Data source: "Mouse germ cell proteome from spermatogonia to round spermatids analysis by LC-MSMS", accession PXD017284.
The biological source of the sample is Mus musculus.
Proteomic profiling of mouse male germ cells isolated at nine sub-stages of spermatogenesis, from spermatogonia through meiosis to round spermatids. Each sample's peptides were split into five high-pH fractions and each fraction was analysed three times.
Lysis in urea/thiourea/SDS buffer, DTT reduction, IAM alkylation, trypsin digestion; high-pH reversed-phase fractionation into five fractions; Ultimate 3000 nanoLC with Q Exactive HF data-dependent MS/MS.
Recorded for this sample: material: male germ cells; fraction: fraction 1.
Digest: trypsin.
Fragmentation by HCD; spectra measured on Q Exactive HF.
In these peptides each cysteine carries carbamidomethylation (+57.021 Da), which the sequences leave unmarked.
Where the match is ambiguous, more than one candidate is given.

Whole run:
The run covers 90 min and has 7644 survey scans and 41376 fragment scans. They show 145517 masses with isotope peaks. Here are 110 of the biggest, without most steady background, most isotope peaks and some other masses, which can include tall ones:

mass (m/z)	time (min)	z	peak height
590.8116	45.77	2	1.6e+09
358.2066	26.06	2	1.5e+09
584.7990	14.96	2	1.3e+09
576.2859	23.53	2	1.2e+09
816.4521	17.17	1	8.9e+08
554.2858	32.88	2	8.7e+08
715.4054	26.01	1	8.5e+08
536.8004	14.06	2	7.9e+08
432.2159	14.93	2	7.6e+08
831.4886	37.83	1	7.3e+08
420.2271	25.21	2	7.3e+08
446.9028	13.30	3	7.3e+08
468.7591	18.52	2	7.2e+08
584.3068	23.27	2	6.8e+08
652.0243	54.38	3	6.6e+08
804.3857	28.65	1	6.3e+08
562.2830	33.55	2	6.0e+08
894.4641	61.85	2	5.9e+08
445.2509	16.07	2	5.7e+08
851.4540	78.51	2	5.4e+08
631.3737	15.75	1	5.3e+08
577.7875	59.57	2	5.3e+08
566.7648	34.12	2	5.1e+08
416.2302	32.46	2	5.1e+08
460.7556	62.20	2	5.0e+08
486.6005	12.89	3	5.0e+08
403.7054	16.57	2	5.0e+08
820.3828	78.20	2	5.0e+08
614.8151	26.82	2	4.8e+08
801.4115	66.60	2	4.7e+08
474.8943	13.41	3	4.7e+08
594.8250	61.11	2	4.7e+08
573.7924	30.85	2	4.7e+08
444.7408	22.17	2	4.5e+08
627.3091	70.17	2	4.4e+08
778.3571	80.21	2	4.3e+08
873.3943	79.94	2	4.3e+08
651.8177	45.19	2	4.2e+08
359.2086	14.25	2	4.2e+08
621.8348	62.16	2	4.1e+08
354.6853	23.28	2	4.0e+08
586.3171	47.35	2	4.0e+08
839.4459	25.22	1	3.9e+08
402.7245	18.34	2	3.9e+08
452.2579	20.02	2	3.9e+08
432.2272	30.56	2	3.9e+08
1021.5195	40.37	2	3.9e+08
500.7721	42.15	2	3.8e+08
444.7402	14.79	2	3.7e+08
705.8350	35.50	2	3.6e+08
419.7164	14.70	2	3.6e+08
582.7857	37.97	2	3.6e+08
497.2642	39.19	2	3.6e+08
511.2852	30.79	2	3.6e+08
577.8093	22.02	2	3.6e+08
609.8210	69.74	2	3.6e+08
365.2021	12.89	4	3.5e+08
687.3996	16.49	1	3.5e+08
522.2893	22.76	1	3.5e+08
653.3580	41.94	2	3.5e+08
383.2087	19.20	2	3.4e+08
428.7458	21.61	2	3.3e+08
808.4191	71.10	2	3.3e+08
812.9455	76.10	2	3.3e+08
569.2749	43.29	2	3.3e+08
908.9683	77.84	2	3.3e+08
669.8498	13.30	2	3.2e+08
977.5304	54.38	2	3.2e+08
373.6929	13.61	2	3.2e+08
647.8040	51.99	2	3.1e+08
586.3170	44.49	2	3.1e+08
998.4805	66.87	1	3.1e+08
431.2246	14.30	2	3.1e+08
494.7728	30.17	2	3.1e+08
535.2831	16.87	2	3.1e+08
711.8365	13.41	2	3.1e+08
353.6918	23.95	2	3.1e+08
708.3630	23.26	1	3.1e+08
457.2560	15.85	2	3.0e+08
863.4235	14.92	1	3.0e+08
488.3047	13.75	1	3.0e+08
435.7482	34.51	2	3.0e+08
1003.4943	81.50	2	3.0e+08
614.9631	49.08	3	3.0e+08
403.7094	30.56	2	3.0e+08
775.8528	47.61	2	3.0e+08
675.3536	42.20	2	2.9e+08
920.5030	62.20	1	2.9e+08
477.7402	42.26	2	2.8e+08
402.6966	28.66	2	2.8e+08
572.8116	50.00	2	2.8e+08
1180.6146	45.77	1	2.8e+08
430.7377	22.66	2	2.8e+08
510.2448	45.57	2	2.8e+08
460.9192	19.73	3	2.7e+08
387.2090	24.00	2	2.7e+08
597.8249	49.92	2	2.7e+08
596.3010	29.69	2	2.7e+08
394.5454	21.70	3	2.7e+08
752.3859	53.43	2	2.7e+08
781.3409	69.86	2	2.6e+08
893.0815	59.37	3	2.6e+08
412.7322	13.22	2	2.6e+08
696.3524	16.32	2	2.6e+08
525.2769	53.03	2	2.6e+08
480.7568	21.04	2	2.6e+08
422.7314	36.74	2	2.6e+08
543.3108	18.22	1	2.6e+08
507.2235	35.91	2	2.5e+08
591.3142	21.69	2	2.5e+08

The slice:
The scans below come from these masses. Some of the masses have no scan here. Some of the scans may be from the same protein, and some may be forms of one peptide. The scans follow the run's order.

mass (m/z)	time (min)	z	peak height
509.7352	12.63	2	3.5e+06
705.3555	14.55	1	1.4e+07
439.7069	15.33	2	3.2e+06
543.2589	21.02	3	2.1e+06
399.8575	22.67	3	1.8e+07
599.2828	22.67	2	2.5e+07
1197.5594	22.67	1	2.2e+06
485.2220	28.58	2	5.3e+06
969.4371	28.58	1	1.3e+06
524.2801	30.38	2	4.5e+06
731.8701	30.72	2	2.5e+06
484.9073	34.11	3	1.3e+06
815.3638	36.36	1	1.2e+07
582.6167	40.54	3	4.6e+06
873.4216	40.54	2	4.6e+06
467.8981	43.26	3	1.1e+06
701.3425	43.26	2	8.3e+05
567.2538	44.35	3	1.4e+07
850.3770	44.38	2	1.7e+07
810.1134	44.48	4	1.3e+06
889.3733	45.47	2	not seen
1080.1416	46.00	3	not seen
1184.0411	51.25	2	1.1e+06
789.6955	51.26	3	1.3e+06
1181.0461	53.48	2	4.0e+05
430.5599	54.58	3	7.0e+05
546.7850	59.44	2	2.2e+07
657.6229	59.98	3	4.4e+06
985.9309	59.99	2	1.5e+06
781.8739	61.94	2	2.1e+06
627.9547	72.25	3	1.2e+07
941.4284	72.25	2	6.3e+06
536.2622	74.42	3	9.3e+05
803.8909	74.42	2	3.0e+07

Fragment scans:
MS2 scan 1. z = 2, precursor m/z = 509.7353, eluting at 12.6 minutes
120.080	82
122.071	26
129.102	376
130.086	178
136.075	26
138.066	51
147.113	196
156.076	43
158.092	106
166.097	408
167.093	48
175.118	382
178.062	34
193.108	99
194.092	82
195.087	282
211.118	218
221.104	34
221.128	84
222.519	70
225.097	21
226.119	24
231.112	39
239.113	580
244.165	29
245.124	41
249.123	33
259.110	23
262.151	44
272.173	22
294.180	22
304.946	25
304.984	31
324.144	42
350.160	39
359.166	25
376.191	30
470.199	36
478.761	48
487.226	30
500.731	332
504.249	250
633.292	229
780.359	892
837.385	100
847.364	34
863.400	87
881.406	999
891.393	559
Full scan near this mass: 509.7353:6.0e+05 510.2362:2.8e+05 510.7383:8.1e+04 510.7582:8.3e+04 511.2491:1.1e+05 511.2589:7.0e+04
Assignment: HTFEQNSR (near certain)
From: Protein transport protein Sec16A (Sec16a, E9QAT4)
Matched peaks: 120.08: imm F, 158.09: y1-NH3, 175.12: y1, 211.12: a2, 221.10: b2-H2O, 221.13: int(TF-CO), 231.11: int(TF-H2O), 239.11: b2, 245.12: y2-NH3, 249.12: int(TF), 262.15: y2, 359.17: y3-NH3, 376.19: y3, 487.23: y4-NH3, 500.73: prec-H2O^2+, 504.25: y4, 633.29: y5, 780.36: y6, 863.40: y7-H2O, 881.41: y7

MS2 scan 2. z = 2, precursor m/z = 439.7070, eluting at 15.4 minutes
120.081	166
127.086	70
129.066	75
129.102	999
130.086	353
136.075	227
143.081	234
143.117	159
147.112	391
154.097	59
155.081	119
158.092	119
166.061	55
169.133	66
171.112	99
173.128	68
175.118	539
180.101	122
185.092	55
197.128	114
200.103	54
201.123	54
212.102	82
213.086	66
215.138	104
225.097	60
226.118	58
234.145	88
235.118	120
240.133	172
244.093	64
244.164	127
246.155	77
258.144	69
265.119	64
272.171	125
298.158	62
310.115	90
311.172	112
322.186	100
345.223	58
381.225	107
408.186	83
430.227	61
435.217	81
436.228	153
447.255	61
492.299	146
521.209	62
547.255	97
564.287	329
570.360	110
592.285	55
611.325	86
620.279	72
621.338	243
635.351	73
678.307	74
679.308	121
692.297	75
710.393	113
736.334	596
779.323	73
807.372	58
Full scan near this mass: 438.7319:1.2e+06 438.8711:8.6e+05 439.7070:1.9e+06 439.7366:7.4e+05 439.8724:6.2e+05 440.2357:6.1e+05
Assignment: AAGN(deam)QNFR (near certain)
From: Mitochondrial import receptor subunit TOM34 (Tomm34, Q9CYG7)
Matched peaks: 120.08: imm F, 143.08: b2, 158.09: y1-NH3, 175.12: y1, 200.10: b3, 244.09: int(AGN(deam)), 322.19: y2, 436.23: y3, 547.26: y4-NH3, 564.29: y4, 679.31: y5, 736.33: y6, 807.37: y7

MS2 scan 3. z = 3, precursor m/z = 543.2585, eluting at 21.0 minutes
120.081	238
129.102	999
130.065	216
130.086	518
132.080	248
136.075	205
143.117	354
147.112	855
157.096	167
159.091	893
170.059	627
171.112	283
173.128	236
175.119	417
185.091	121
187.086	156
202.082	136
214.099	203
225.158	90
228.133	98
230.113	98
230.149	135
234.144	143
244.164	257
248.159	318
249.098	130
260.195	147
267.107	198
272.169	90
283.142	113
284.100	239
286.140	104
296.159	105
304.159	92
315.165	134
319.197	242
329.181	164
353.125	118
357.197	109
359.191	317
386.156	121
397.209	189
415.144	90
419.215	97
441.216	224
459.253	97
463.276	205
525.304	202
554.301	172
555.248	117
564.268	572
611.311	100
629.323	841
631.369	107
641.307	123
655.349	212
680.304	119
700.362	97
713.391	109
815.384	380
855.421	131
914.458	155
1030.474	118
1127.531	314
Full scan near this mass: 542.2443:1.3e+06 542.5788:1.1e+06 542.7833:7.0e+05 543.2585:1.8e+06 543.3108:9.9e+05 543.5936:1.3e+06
Assignment: WNSLPSDN(deam)HKETAK (likely)
From: Mitochondrial import receptor subunit TOM34 (Tomm34, Q9CYG7), if the peptide is right
Matched peaks: 129.10: y1-H2O, 130.09: y1-NH3, 147.11: y1, 159.09: imm W, 284.10: b2-NH3, 315.17: int(NSL), 319.20: y3, 357.20: y6^2+, 359.19: int(KET), 415.14: int(PSDN(deam)), 564.27: y10^2+, 713.39: y6, 1030.47: y9, 1127.53: y10

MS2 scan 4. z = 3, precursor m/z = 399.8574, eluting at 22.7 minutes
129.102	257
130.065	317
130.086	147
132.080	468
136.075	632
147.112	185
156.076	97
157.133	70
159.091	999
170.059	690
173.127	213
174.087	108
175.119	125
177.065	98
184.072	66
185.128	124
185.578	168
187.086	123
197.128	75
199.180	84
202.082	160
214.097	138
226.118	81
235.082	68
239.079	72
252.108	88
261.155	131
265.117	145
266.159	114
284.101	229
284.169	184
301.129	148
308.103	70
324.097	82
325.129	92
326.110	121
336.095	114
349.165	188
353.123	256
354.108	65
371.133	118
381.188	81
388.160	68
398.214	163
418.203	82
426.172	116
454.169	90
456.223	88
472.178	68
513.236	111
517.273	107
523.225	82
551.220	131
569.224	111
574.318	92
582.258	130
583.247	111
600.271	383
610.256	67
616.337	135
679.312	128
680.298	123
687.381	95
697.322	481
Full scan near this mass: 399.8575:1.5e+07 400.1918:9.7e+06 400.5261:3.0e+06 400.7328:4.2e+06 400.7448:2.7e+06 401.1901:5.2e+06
Assignment: WNSLPSDNHK (near certain)
From: Mitochondrial import receptor subunit TOM34 (Tomm34, Q9CYG7)
Matched peaks: 129.10: y1-H2O, 130.09: y1-NH3, 147.11: y1, 159.09: imm W, 266.16: y2-H2O, 284.10: b2-NH3, 284.17: y2, 301.13: b2, 349.17: y6^2+, 371.13: b3-NH3, 381.19: y3-NH3, 388.16: b3, 398.21: y3, 454.17: int(SDNH), 513.24: y4, 551.22: int(PSDNH), 582.26: y5-H2O, 583.25: y5-NH3, 600.27: y5, 679.31: y6-H2O, 680.30: y6-NH3, 697.32: y6

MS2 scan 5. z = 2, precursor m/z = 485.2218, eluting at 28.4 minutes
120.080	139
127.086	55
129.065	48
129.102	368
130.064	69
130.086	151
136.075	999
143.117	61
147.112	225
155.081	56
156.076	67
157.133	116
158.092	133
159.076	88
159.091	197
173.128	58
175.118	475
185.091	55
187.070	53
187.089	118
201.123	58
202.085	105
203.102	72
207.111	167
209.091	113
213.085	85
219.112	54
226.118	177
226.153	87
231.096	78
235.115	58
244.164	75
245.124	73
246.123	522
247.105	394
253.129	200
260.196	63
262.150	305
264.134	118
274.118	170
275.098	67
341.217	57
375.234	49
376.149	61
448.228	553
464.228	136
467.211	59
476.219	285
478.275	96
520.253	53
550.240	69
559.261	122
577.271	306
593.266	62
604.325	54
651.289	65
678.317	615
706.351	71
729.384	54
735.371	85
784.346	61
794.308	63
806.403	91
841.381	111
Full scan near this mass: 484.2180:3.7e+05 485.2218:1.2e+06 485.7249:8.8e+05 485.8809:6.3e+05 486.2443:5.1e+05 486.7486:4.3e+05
Assignment: QYTEWSR (near certain)
From: U3 small nucleolar RNA-associated protein 4 homolog (Utp4, Q8R2N2)
Matched peaks: 136.08: imm Y, 158.09: y1-NH3, 159.09: imm W, 175.12: y1, 203.10: int(TE-CO), 213.09: int(TE-H2O), 231.10: int(TE), 245.12: y2-NH3, 262.15: y2, 264.13: a2, 274.12: b2-H2O, 376.15: b3-NH3, 448.23: y3, 476.22: prec-H2O^2+, 559.26: y4-H2O, 577.27: y4, 678.32: y5, 841.38: y6

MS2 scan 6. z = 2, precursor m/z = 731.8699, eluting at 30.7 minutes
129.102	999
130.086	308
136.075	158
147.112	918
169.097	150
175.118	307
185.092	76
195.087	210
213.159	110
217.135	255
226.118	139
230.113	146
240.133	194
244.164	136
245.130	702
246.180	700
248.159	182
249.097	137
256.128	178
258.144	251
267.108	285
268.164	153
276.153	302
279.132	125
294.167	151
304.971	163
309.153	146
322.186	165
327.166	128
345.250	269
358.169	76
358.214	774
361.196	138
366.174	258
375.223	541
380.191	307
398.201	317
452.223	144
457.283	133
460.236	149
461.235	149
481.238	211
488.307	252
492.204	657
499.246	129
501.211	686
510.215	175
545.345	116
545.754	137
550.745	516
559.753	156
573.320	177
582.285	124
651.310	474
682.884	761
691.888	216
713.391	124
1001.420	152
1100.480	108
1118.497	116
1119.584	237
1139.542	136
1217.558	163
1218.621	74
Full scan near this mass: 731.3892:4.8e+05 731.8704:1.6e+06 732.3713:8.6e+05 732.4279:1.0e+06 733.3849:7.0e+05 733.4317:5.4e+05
Assignment: HRS(ph)GDALTTVVVK (likely)
From: Smad nuclear-interacting protein 1 (Snip1, Q8BIZ6), if the peptide is right
Matched peaks: 129.10: y1-H2O, 130.09: y1-NH3, 147.11: y1, 246.18: y2, 276.15: b2-H2O, 294.17: b2, 345.25: y3, 461.24: b9-H3PO4^2+, 501.21: b9-H2O^2+, 510.22: b9^2+, 550.75: b10-H2O^2+, 559.75: b10^2+, 682.88: prec-H3PO4^2+, 1001.42: b9-H2O, 1100.48: b10-H2O, 1118.50: b10, 1119.58: b11-H3PO4, 1217.56: b11

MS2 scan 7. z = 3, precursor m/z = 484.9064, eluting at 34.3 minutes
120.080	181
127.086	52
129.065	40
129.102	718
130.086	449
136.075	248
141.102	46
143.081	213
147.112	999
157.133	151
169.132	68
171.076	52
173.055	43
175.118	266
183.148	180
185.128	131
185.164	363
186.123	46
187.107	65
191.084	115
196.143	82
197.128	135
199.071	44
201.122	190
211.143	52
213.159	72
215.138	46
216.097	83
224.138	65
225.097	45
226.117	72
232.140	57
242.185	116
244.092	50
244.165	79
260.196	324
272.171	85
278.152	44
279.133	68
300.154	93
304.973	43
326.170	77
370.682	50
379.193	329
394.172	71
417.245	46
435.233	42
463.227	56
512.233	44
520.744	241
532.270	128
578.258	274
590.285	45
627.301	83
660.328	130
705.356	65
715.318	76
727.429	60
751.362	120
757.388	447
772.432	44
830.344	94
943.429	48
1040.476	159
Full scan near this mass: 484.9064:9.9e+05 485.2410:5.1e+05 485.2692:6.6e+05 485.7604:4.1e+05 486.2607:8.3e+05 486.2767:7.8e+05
Assignment: IADIPIDHPSCSK (near certain)
From: Smad nuclear-interacting protein 1 (Snip1, Q8BIZ6)
Matched peaks: 129.10: y1-H2O, 130.09: y1-NH3, 147.11: y1, 157.13: a2, 185.13: b2, 300.15: b3, 326.17: int(DIP), 394.17: y3, 463.23: int(PIDH), 512.23: y9-NH3^2+, 520.74: y9^2+, 578.26: y5, 715.32: y6, 830.34: y7, 943.43: y8, 1040.48: y9

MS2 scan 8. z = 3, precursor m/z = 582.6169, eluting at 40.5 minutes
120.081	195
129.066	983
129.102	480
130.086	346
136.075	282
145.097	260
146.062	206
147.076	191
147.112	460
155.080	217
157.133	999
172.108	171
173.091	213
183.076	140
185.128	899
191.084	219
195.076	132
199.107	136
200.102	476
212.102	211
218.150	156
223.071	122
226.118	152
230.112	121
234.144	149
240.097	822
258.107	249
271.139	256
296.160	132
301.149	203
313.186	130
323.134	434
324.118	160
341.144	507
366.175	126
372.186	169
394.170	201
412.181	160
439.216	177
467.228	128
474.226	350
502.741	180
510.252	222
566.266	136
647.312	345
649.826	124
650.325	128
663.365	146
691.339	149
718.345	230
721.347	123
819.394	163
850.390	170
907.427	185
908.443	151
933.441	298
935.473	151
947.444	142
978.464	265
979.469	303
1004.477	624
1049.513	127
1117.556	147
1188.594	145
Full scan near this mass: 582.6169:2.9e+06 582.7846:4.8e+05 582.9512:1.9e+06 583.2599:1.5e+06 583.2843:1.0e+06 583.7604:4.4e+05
Assignment: EQTAQAIANTAHAYEK (near certain)
From: Ubiquitin carboxyl-terminal hydrolase 28 (Usp28, Q5I043)
Matched peaks: 129.10: y1-H2O, 130.09: y1-NH3, 136.08: imm Y, 147.11: y1, 230.11: a2, 240.10: b2-H2O, 258.11: b2, 271.14: int(AQA), 301.15: int(QTA), 313.19: int(QAI), 341.14: b3-H2O, 372.19: int(TAQA), 412.18: b4-H2O, 439.22: y3, 467.23: y8^2+, 502.74: y9^2+, 510.25: y4, 647.31: y5, 649.83: y12-H2O^2+, 650.33: y12-NH3^2+, 718.35: y6, 819.39: y7, 933.44: y8, 1004.48: y9, 1117.56: y10, 1188.59: y11

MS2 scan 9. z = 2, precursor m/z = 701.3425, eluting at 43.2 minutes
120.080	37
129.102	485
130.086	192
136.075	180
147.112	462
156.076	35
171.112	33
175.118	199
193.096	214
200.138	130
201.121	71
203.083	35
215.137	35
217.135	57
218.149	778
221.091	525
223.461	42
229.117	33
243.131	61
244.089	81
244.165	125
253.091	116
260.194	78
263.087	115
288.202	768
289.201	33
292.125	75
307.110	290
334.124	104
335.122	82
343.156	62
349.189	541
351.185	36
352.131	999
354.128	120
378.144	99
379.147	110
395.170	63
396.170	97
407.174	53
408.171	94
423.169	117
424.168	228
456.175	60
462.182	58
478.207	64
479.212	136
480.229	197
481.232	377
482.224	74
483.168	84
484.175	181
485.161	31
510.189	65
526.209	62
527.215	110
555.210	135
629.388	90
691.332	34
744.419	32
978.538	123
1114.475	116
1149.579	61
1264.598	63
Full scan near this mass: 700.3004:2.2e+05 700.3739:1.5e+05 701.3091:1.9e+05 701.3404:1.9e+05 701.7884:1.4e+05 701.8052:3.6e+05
Assignment: HN(deam)GNPHDLLDIR (near certain)
From: Ectonucleoside triphosphate diphosphohydrolase 4 (Entpd4, Q9DBT4)
Matched peaks: 175.12: y1, 253.09: b2, 288.20: y2, 378.14: b7-H2O^2+, 629.39: y5, 744.42: y6, 978.54: y8, 1114.48: b10, 1149.58: y10, 1264.60: y11

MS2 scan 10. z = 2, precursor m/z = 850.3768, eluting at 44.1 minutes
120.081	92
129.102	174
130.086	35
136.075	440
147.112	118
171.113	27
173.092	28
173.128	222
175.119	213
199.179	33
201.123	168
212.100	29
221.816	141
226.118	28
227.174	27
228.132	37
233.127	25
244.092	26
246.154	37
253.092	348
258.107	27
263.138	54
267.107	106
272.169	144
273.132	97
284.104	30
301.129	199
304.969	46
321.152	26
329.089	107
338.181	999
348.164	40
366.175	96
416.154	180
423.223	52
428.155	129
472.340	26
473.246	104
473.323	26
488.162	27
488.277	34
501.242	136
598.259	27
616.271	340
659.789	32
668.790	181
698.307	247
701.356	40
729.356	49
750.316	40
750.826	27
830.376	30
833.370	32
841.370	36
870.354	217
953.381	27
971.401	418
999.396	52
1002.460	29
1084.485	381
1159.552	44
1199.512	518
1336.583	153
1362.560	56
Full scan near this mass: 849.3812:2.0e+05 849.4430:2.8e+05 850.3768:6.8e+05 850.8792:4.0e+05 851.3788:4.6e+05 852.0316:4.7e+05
Assignment: SLYHDITGDTSGDYR (near certain)
From: Annexin A11 (Anxa11, P97384)
Matched peaks: 136.08: imm Y, 173.13: a2, 175.12: y1, 201.12: b2, 253.09: int(HD), 273.13: int(YH-CO), 301.13: int(YH), 321.15: y2-NH3, 338.18: y2, 366.18: int(HDI), 416.15: int(YHD), 473.25: a4, 501.24: b4, 598.26: b5-H2O, 616.27: b5, 659.79: y12-H2O^2+, 668.79: y12^2+, 698.31: y6, 701.36: a6, 729.36: b6, 750.32: y13^2+, 841.37: prec-H2O^2+, 870.35: y8, 971.40: y9, 1084.49: y10, 1199.51: y11

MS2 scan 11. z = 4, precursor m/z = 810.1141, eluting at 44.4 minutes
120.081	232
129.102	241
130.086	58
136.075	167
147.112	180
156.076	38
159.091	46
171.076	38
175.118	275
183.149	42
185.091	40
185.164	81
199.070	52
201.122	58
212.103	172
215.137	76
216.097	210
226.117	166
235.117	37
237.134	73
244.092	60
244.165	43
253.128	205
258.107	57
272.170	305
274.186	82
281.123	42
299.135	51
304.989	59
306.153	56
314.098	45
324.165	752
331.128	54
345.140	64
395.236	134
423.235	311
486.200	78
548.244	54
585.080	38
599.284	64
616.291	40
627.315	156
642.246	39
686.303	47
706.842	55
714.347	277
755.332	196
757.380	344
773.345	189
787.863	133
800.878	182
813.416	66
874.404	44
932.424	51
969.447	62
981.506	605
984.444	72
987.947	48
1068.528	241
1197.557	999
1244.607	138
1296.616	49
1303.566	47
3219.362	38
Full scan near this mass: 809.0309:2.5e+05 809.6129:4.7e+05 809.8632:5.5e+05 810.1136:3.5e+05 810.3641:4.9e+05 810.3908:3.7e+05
Assignment: IPQMESSPNSSSQDFSTSQESPAVSSHEVR at M+2 (very likely)
From: Ubiquitin carboxyl-terminal hydrolase 28 (Usp28, Q5I043)
Matched peaks: 120.08: imm F, 175.12: y1, 183.15: a2, 274.19: y2, 281.12: int(SPN-H2O), 299.14: int(SPN), 345.14: int(SQE), 486.20: int(PQME), 599.28: b5, 627.32: y5, 686.30: b6, 706.84: y13^2+, 714.35: y6, 755.33: b7-H2O, 773.35: b7, 800.88: y15^2+, 813.42: y7, 874.40: y16^2+, 981.51: y9, 984.44: b9, 1068.53: y10

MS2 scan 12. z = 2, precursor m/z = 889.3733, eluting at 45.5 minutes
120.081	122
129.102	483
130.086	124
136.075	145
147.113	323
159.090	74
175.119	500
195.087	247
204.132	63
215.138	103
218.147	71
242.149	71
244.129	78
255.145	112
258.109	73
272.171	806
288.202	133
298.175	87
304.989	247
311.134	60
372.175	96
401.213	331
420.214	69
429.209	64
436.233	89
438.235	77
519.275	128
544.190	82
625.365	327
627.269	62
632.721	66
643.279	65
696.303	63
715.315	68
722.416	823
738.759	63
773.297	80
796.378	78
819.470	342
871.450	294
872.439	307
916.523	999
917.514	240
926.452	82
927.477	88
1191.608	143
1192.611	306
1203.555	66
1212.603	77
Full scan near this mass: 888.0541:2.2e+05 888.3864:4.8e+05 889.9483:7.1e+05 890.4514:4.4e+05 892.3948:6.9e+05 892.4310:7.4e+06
Assignment: no peptide assigned

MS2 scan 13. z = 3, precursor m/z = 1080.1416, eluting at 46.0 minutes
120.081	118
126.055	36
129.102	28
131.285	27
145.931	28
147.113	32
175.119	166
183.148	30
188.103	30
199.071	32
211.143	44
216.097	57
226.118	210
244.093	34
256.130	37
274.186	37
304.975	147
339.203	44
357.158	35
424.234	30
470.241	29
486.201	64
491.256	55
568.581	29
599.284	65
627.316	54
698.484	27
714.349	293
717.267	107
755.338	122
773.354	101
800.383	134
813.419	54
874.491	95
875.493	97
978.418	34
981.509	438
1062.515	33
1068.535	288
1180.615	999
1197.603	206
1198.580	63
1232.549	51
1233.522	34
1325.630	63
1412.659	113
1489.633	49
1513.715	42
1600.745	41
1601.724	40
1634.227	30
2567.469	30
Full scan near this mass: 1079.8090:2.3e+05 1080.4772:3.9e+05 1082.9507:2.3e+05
Assignment: IPQMESSPN(deam)SSSQDFSTSQESPAVSSHEVR at M+2 (likely) / IPQMESSPNSSSQ(deam)DFSTSQESPAVSSHEVR at M+2 (long shot)
From: Ubiquitin carboxyl-terminal hydrolase 28 (Usp28, Q5I043)
Matched peaks (first sequence): 120.08: imm F, 175.12: y1, 183.15: a2, 188.10: int(SQ-CO), 211.14: b2, 216.10: int(SQ), 226.12: int(PQ), 244.09: int(QD), 256.13: int(SPA), 274.19: y2, 339.20: b3, 357.16: int(PQM), 470.24: b4, 486.20: int(PQME), 491.26: y9^2+, 599.28: b5, 627.32: y5, 714.35: y6, 755.34: b7-H2O, 773.35: b7, 813.42: y7, 981.51: y9, 1068.54: y10, 1232.55: y23^2+, 1325.63: y12, 1412.66: y13, 1513.72: y14, 1600.75: y15

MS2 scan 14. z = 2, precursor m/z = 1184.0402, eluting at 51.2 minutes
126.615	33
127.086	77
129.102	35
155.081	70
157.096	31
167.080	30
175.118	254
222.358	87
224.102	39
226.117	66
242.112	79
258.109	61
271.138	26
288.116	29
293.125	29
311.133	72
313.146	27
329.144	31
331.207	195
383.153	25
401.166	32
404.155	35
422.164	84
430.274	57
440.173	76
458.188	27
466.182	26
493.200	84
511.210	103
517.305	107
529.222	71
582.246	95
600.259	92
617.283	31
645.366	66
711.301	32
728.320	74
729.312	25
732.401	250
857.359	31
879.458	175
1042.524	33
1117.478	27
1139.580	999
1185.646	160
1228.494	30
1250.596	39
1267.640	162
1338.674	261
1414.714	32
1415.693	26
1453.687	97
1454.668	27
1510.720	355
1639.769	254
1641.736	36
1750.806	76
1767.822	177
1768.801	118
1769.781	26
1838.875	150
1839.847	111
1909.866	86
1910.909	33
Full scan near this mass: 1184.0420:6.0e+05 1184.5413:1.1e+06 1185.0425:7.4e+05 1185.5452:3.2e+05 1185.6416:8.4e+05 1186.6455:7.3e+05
Assignment: GPSSEAAQEGDAQPYFSQSVGVR (near certain)
From: Protein transport protein Sec16A (Sec16a, E9QAT4)
Matched peaks: 127.09: a2, 129.10: int(VG-CO), 155.08: b2, 157.10: int(VG), 175.12: y1, 224.10: b3-H2O, 226.12: int(QP), 242.11: b3, 258.11: int(QE), 271.14: int(AAQ), 288.12: int(SEA), 311.13: b4-H2O, 329.14: b4, 331.21: y3, 401.17: int(PSSE), 430.27: y4, 440.17: b5-H2O, 458.19: b5, 511.21: b6-H2O, 517.31: y5, 529.22: b6, 582.25: b7-H2O, 600.26: b7, 645.37: y6, 711.30: b8-NH3, 728.32: b8, 732.40: y7, 857.36: b9, 879.46: y8, 1042.52: y9, 1139.58: y10, 1228.49: b13, 1250.60: y11-NH3, 1267.64: y11, 1338.67: y12, 1453.69: y13, 1510.72: y14, 1639.77: y15, 1750.81: y16-NH3, 1767.82: y16, 1838.88: y17

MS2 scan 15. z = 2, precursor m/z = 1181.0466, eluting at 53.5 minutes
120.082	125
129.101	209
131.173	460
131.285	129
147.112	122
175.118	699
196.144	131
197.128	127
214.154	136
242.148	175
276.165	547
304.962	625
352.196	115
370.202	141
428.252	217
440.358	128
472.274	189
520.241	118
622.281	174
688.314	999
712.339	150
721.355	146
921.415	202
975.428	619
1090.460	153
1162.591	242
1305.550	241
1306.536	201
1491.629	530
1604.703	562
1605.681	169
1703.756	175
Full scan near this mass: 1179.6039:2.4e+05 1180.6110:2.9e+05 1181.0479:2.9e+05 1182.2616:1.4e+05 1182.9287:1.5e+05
Assignment: QIQEGTVLWSQDGTEPQQCR at M+1 (near certain)
From: Protein transport protein Sec16A (Sec16a, E9QAT4)
Matched peaks: 175.12: y1, 214.15: a2, 242.15: b2, 352.20: b3-H2O, 370.20: b3, 688.31: y5, 975.43: y8, 1090.46: y9, 1305.55: y11, 1491.63: y12, 1604.70: y13, 1703.76: y14

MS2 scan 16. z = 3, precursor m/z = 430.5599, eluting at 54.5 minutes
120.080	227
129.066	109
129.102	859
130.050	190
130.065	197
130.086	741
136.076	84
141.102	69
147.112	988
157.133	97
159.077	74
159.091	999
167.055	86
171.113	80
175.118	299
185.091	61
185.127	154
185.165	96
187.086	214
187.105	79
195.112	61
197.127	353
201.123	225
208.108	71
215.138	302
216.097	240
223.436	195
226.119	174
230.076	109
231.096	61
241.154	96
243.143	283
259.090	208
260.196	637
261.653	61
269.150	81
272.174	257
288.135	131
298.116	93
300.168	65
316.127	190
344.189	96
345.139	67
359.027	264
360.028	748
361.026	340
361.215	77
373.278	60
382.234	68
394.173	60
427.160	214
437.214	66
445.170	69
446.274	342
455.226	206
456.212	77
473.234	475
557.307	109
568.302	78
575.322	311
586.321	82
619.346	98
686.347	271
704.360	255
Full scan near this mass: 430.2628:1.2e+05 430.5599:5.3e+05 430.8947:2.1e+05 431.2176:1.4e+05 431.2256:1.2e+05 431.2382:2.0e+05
Assignment: KNTELEEWLK (near certain)
From: Nibrin (Nbn, Q9R207)
Matched peaks: 129.10: y1-H2O, 130.09: y1-NH3, 147.11: y1, 159.09: imm W, 216.10: int(NT), 226.12: b2-NH3, 231.10: int(TE), 243.14: b2, 259.09: int(EE), 260.20: y2, 272.17: int(WL-CO), 288.14: int(EW-CO), 298.12: int(EW-H2O), 300.17: int(WL), 316.13: int(EW), 344.19: b3, 345.14: int(NTE), 427.16: int(EEW-H2O), 445.17: int(EEW), 446.27: y3, 455.23: b4-H2O, 456.21: b4-NH3, 473.23: b4, 557.31: y4-H2O, 568.30: b5-H2O, 575.32: y4, 586.32: b5, 686.35: y5-H2O, 704.36: y5

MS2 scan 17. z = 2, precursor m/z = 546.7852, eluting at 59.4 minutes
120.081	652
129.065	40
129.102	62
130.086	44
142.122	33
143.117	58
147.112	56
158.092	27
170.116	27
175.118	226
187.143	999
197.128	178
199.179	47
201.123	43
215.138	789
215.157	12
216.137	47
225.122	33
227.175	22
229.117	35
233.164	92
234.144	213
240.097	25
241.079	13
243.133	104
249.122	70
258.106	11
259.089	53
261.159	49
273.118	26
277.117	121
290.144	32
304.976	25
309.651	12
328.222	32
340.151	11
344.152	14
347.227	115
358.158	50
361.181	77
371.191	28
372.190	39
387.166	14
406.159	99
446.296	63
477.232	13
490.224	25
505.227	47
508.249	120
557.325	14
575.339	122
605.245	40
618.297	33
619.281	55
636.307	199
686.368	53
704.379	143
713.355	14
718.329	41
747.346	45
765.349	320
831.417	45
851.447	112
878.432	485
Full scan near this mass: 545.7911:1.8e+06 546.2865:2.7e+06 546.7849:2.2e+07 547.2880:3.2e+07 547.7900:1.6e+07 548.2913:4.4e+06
Assignment: TLLEQFADR (near certain)
From: Ubiquitin carboxyl-terminal hydrolase 28 (Usp28, Q5I043)
Matched peaks: 120.08: imm F, 158.09: y1-NH3, 175.12: y1, 187.14: a2, 197.13: b2-H2O, 199.18: int(LL-CO), 215.14: b2, 225.12: int(LE-H2O), 227.18: int(LL), 240.10: int(EQ-H2O), 243.13: int(LE), 258.11: int(EQ), 273.12: y2-NH3, 290.14: y2, 309.65: y5-H2O^2+, 328.22: b3, 344.15: y3-NH3, 361.18: y3, 371.19: int(LEQ), 508.25: y4, 618.30: y5-H2O, 619.28: y5-NH3, 636.31: y5, 765.35: y6, 878.43: y7

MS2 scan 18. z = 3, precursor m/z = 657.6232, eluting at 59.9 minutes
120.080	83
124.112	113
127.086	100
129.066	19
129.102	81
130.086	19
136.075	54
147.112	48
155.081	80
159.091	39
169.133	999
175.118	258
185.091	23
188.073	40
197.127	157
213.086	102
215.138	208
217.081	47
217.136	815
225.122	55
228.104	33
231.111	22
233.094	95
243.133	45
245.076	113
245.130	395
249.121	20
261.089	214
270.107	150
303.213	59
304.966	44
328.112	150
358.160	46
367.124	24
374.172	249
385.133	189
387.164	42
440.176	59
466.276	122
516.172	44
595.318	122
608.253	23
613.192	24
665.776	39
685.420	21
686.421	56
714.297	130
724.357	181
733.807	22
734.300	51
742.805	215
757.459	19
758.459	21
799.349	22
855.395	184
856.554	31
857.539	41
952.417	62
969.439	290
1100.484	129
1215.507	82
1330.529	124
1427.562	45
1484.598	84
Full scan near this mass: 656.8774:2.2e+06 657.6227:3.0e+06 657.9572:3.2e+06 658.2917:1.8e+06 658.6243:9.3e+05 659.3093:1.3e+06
Assignment: LMEIGPDDMNMEEYKR (near certain)
From: Ubiquitin carboxyl-terminal hydrolase 28 (Usp28, Q5I043)
Matched peaks: 127.09: int(GP-CO), 136.08: imm Y, 155.08: int(GP), 175.12: y1, 185.09: int(PD-CO), 213.09: int(PD), 215.14: int(EI-CO), 217.14: a2, 225.12: int(EI-H2O), 233.09: int(ME-CO), 243.13: int(EI), 245.13: b2, 261.09: int(ME), 270.11: int(GPD), 303.21: y2, 328.11: int(PDD), 374.17: b3, 385.13: int(GPDD), 466.28: y3, 595.32: y4, 608.25: y9^2+, 665.78: y10^2+, 714.30: y11^2+, 724.36: y5, 733.81: y12-H2O^2+, 734.30: y12-NH3^2+, 742.81: y12^2+, 799.35: y13^2+, 855.40: y6, 952.42: y7-NH3, 969.44: y7, 1100.48: y8, 1215.51: y9, 1330.53: y10, 1484.60: y12

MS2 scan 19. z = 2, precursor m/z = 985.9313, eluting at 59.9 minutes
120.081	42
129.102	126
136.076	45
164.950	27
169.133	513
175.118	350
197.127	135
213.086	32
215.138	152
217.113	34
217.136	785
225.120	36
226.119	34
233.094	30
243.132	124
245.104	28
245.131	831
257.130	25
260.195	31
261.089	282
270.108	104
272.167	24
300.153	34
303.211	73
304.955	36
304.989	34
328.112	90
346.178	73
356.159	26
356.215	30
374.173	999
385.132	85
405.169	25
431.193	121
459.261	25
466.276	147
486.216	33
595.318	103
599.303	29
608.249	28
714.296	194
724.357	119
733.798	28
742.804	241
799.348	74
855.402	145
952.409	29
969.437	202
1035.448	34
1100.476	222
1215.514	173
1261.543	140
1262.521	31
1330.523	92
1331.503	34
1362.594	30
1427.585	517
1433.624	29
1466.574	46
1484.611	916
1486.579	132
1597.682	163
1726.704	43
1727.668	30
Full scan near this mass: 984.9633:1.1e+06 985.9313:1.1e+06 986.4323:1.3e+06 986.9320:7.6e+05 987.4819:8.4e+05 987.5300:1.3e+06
Same neutral mass as scan 18, at another charge and at about the same time. Shared peaks include that scan's y8, y9, y9^2+, y10, y11^2+, y12, y12^2+ and y13^2+.
Assignment: LMEIGPDDMNMEEYKR (near certain)
From: Ubiquitin carboxyl-terminal hydrolase 28 (Usp28, Q5I043)
Matched peaks: 136.08: imm Y, 175.12: y1, 213.09: int(PD), 215.14: int(EI-CO), 217.14: a2, 225.12: int(EI-H2O), 233.09: int(ME-CO), 243.13: int(EI), 245.13: b2, 261.09: int(ME), 270.11: int(GPD), 300.15: int(EIG), 303.21: y2, 328.11: int(PDD), 346.18: a3, 356.16: b3-H2O, 374.17: b3, 385.13: int(GPDD), 431.19: int(MEIG), 466.28: y3, 595.32: y4, 608.25: y9^2+, 714.30: y11^2+, 724.36: y5, 733.80: y12-H2O^2+, 742.80: y12^2+, 799.35: y13^2+, 855.40: y6, 952.41: y7-NH3, 969.44: y7, 1100.48: y8, 1215.51: y9, 1330.52: y10, 1427.59: y11, 1466.57: y12-H2O, 1484.61: y12, 1597.68: y13, 1726.70: y14

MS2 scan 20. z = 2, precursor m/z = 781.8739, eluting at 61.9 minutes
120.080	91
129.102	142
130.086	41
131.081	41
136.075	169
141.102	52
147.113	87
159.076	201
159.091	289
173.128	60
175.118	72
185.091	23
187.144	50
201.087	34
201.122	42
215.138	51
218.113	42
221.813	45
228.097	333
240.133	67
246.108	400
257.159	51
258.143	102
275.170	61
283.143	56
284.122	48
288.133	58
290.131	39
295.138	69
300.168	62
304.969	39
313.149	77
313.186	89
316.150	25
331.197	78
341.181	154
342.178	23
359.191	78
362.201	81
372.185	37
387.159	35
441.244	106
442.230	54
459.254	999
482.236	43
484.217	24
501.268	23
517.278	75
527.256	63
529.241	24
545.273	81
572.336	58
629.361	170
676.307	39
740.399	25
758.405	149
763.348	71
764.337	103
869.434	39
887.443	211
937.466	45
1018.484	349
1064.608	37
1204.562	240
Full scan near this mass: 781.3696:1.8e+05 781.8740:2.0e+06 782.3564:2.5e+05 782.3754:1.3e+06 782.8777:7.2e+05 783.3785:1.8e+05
Assignment: TGSLWMEEGLPSQK (near certain)
From: Ectonucleoside triphosphate diphosphohydrolase 4 (Entpd4, Q9DBT4)
Matched peaks: 129.10: y1-H2O, 130.09: y1-NH3, 131.08: a2, 147.11: y1, 159.08: b2, 159.09: imm W, 173.13: int(SL-CO), 185.09: int(PS), 201.12: int(SL), 218.11: a3, 228.10: b3-H2O, 246.11: b3, 257.16: y2-H2O, 258.14: y2-NH3, 275.17: y2, 295.14: int(PSQ-H2O), 300.17: int(LW), 313.15: int(PSQ), 331.20: a4, 341.18: b4-H2O, 359.19: b4, 362.20: y3, 441.24: y4-H2O, 442.23: y4-NH3, 459.25: y4, 517.28: a5, 527.26: b5-H2O, 545.27: b5, 572.34: y5, 629.36: y6, 676.31: b6, 758.41: y7, 869.43: y8-H2O, 887.44: y8, 1018.48: y9, 1204.56: y10

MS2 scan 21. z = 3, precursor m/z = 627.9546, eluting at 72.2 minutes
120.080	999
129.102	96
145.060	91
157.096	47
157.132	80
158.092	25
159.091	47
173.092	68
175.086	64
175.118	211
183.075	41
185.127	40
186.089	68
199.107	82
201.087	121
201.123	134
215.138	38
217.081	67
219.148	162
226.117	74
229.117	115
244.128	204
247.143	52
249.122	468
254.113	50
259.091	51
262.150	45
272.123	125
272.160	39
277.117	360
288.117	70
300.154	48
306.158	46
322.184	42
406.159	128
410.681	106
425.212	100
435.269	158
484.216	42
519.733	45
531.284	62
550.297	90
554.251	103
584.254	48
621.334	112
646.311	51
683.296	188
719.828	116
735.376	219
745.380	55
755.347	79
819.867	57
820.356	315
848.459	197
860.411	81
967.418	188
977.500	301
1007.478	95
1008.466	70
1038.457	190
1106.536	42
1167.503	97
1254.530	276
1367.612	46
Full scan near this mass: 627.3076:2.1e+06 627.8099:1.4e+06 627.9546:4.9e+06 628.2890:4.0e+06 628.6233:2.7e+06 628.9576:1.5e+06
Assignment: SGVEAALSEAFHEEYSR (near certain)
From: Ubiquitin carboxyl-terminal hydrolase 28 (Usp28, Q5I043)
Matched peaks: 120.08: imm F, 129.10: int(GV-CO), 145.06: b2, 157.10: int(GV), 157.13: int(AL-CO), 158.09: y1-NH3, 173.09: int(EA-CO), 175.12: y1, 183.08: int(EA-H2O), 185.13: int(AL), 201.09: int(EA), 201.12: int(LS), 217.08: int(SE), 226.12: b3-H2O, 229.12: int(VE), 244.13: b3, 254.11: int(EAA-H2O), 259.09: int(EE), 262.15: y2, 272.12: int(EAA), 272.16: int(ALS), 288.12: int(SEA), 300.15: int(VEA), 410.68: y6^2+, 425.21: y3, 484.22: y7^2+, 519.73: y8^2+, 554.25: y4, 584.25: y9^2+, 683.30: y5, 719.83: y12^2+, 755.35: y13^2+, 819.87: y14^2+, 820.36: y6, 967.42: y7, 1038.46: y8, 1167.50: y9, 1254.53: y10, 1367.61: y11
Likely also present: FEELNADLFR [z=2] - 277.12: b2, 322.18: y2, 406.16: b3, 435.27: y3, 550.30: y4, 621.33: y5, 735.38: y6, 848.46: y7, 977.50: y8, 1106.54: y9

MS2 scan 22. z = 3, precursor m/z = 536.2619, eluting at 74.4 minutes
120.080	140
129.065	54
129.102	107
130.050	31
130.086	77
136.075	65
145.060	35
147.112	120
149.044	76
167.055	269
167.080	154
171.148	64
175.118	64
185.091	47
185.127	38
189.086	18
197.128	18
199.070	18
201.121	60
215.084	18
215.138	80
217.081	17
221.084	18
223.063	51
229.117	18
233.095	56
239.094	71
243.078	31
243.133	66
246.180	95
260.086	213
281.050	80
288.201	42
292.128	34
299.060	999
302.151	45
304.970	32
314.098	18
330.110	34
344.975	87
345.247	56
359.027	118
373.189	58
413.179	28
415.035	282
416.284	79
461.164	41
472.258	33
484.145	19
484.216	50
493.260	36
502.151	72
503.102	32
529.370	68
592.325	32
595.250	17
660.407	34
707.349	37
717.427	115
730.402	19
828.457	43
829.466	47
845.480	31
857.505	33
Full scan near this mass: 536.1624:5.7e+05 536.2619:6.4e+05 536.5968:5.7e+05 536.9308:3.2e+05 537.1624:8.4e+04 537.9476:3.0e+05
Assignment: EMSGDLEQGMLAVVK (near certain)
From: Annexin A11 (Anxa11, P97384)
Matched peaks: 129.10: y1-H2O, 130.09: y1-NH3, 147.11: y1, 233.10: a2, 243.08: b2-H2O, 246.18: y2, 330.11: b3-H2O, 345.25: y3, 416.28: y4, 502.15: b5-H2O, 529.37: y5, 660.41: y6, 717.43: y7, 828.46: y8-NH3, 845.48: y8

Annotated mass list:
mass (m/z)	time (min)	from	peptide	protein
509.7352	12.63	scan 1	HTFEQNSR	Sec16a
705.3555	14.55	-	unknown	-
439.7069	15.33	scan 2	AAGN(deam)QNFR	Tomm34
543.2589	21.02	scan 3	WNSLPSDN(deam)HKETAK (uncertain)	Tomm34, if the peptide is right
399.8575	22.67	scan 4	WNSLPSDNHK	Tomm34
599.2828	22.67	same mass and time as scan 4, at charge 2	WNSLPSDNHK	Tomm34
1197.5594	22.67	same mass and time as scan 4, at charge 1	WNSLPSDNHK	Tomm34
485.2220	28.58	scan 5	QYTEWSR	Utp4
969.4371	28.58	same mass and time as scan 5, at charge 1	QYTEWSR	Utp4
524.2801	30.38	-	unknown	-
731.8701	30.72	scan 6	HRS(ph)GDALTTVVVK (uncertain)	Snip1, if the peptide is right
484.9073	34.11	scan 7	IADIPIDHPSCSK	Snip1
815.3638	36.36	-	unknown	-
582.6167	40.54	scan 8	EQTAQAIANTAHAYEK	Usp28
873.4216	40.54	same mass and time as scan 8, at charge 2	EQTAQAIANTAHAYEK	Usp28
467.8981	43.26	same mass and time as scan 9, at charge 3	HN(deam)GNPHDLLDIR	Entpd4
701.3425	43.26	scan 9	HN(deam)GNPHDLLDIR	Entpd4
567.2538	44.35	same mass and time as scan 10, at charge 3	SLYHDITGDTSGDYR	Anxa11
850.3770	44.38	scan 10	SLYHDITGDTSGDYR	Anxa11
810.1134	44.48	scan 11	IPQMESSPNSSSQDFSTSQESPAVSSHEVR at M+2	Usp28
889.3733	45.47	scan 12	unknown	-
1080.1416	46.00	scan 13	IPQMESSPN(deam)SSSQDFSTSQESPAVSSHEVR at M+2 (uncertain)	Usp28
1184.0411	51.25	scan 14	GPSSEAAQEGDAQPYFSQSVGVR	Sec16a
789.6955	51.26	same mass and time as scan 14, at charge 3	GPSSEAAQEGDAQPYFSQSVGVR	Sec16a
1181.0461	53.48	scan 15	QIQEGTVLWSQDGTEPQQCR at M+1	Sec16a
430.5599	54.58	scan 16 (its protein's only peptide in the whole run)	KNTELEEWLK	Nbn (rests on one peptide)
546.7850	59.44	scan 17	TLLEQFADR	Usp28
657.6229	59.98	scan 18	LMEIGPDDMNMEEYKR	Usp28
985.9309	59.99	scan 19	LMEIGPDDMNMEEYKR	Usp28
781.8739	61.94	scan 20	TGSLWMEEGLPSQK	Entpd4
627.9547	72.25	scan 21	SGVEAALSEAFHEEYSR	Usp28
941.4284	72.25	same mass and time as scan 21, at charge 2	SGVEAALSEAFHEEYSR	Usp28
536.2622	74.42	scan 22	EMSGDLEQGMLAVVK	Anxa11
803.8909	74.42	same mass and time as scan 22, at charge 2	EMSGDLEQGMLAVVK	Anxa11

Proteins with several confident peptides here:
- Scans 1, 14 and 15: 3 peptides of Protein transport protein Sec16A (Sec16a, E9QAT4). These scans cover residues 297-304, 419-441 and 1901-1920 of its 2357 residues.
- Scans 2 and 4: 2 peptides of Mitochondrial import receptor subunit TOM34 (Tomm34, Q9CYG7). These scans cover residues 14-21 and 158-167 of its 309 residues. Scan 3 may belong here too.
- Scans 8, 11, 13, 17, 18, 19 and 21: 5 peptides of Ubiquitin carboxyl-terminal hydrolase 28 (Usp28, Q5I043). These scans cover residues 709-738, 750-782, 819-827 and 846-861 of its 1051 residues.
- Scans 9 and 20: 2 peptides of Ectonucleoside triphosphate diphosphohydrolase 4 (Entpd4, Q9DBT4). These scans cover residues 110-121 and 595-608 of its 613 residues.
- Scans 10 and 22: 2 peptides of Annexin A11 (Anxa11, P97384). These scans cover residues 411-425 and 478-492 of its 503 residues.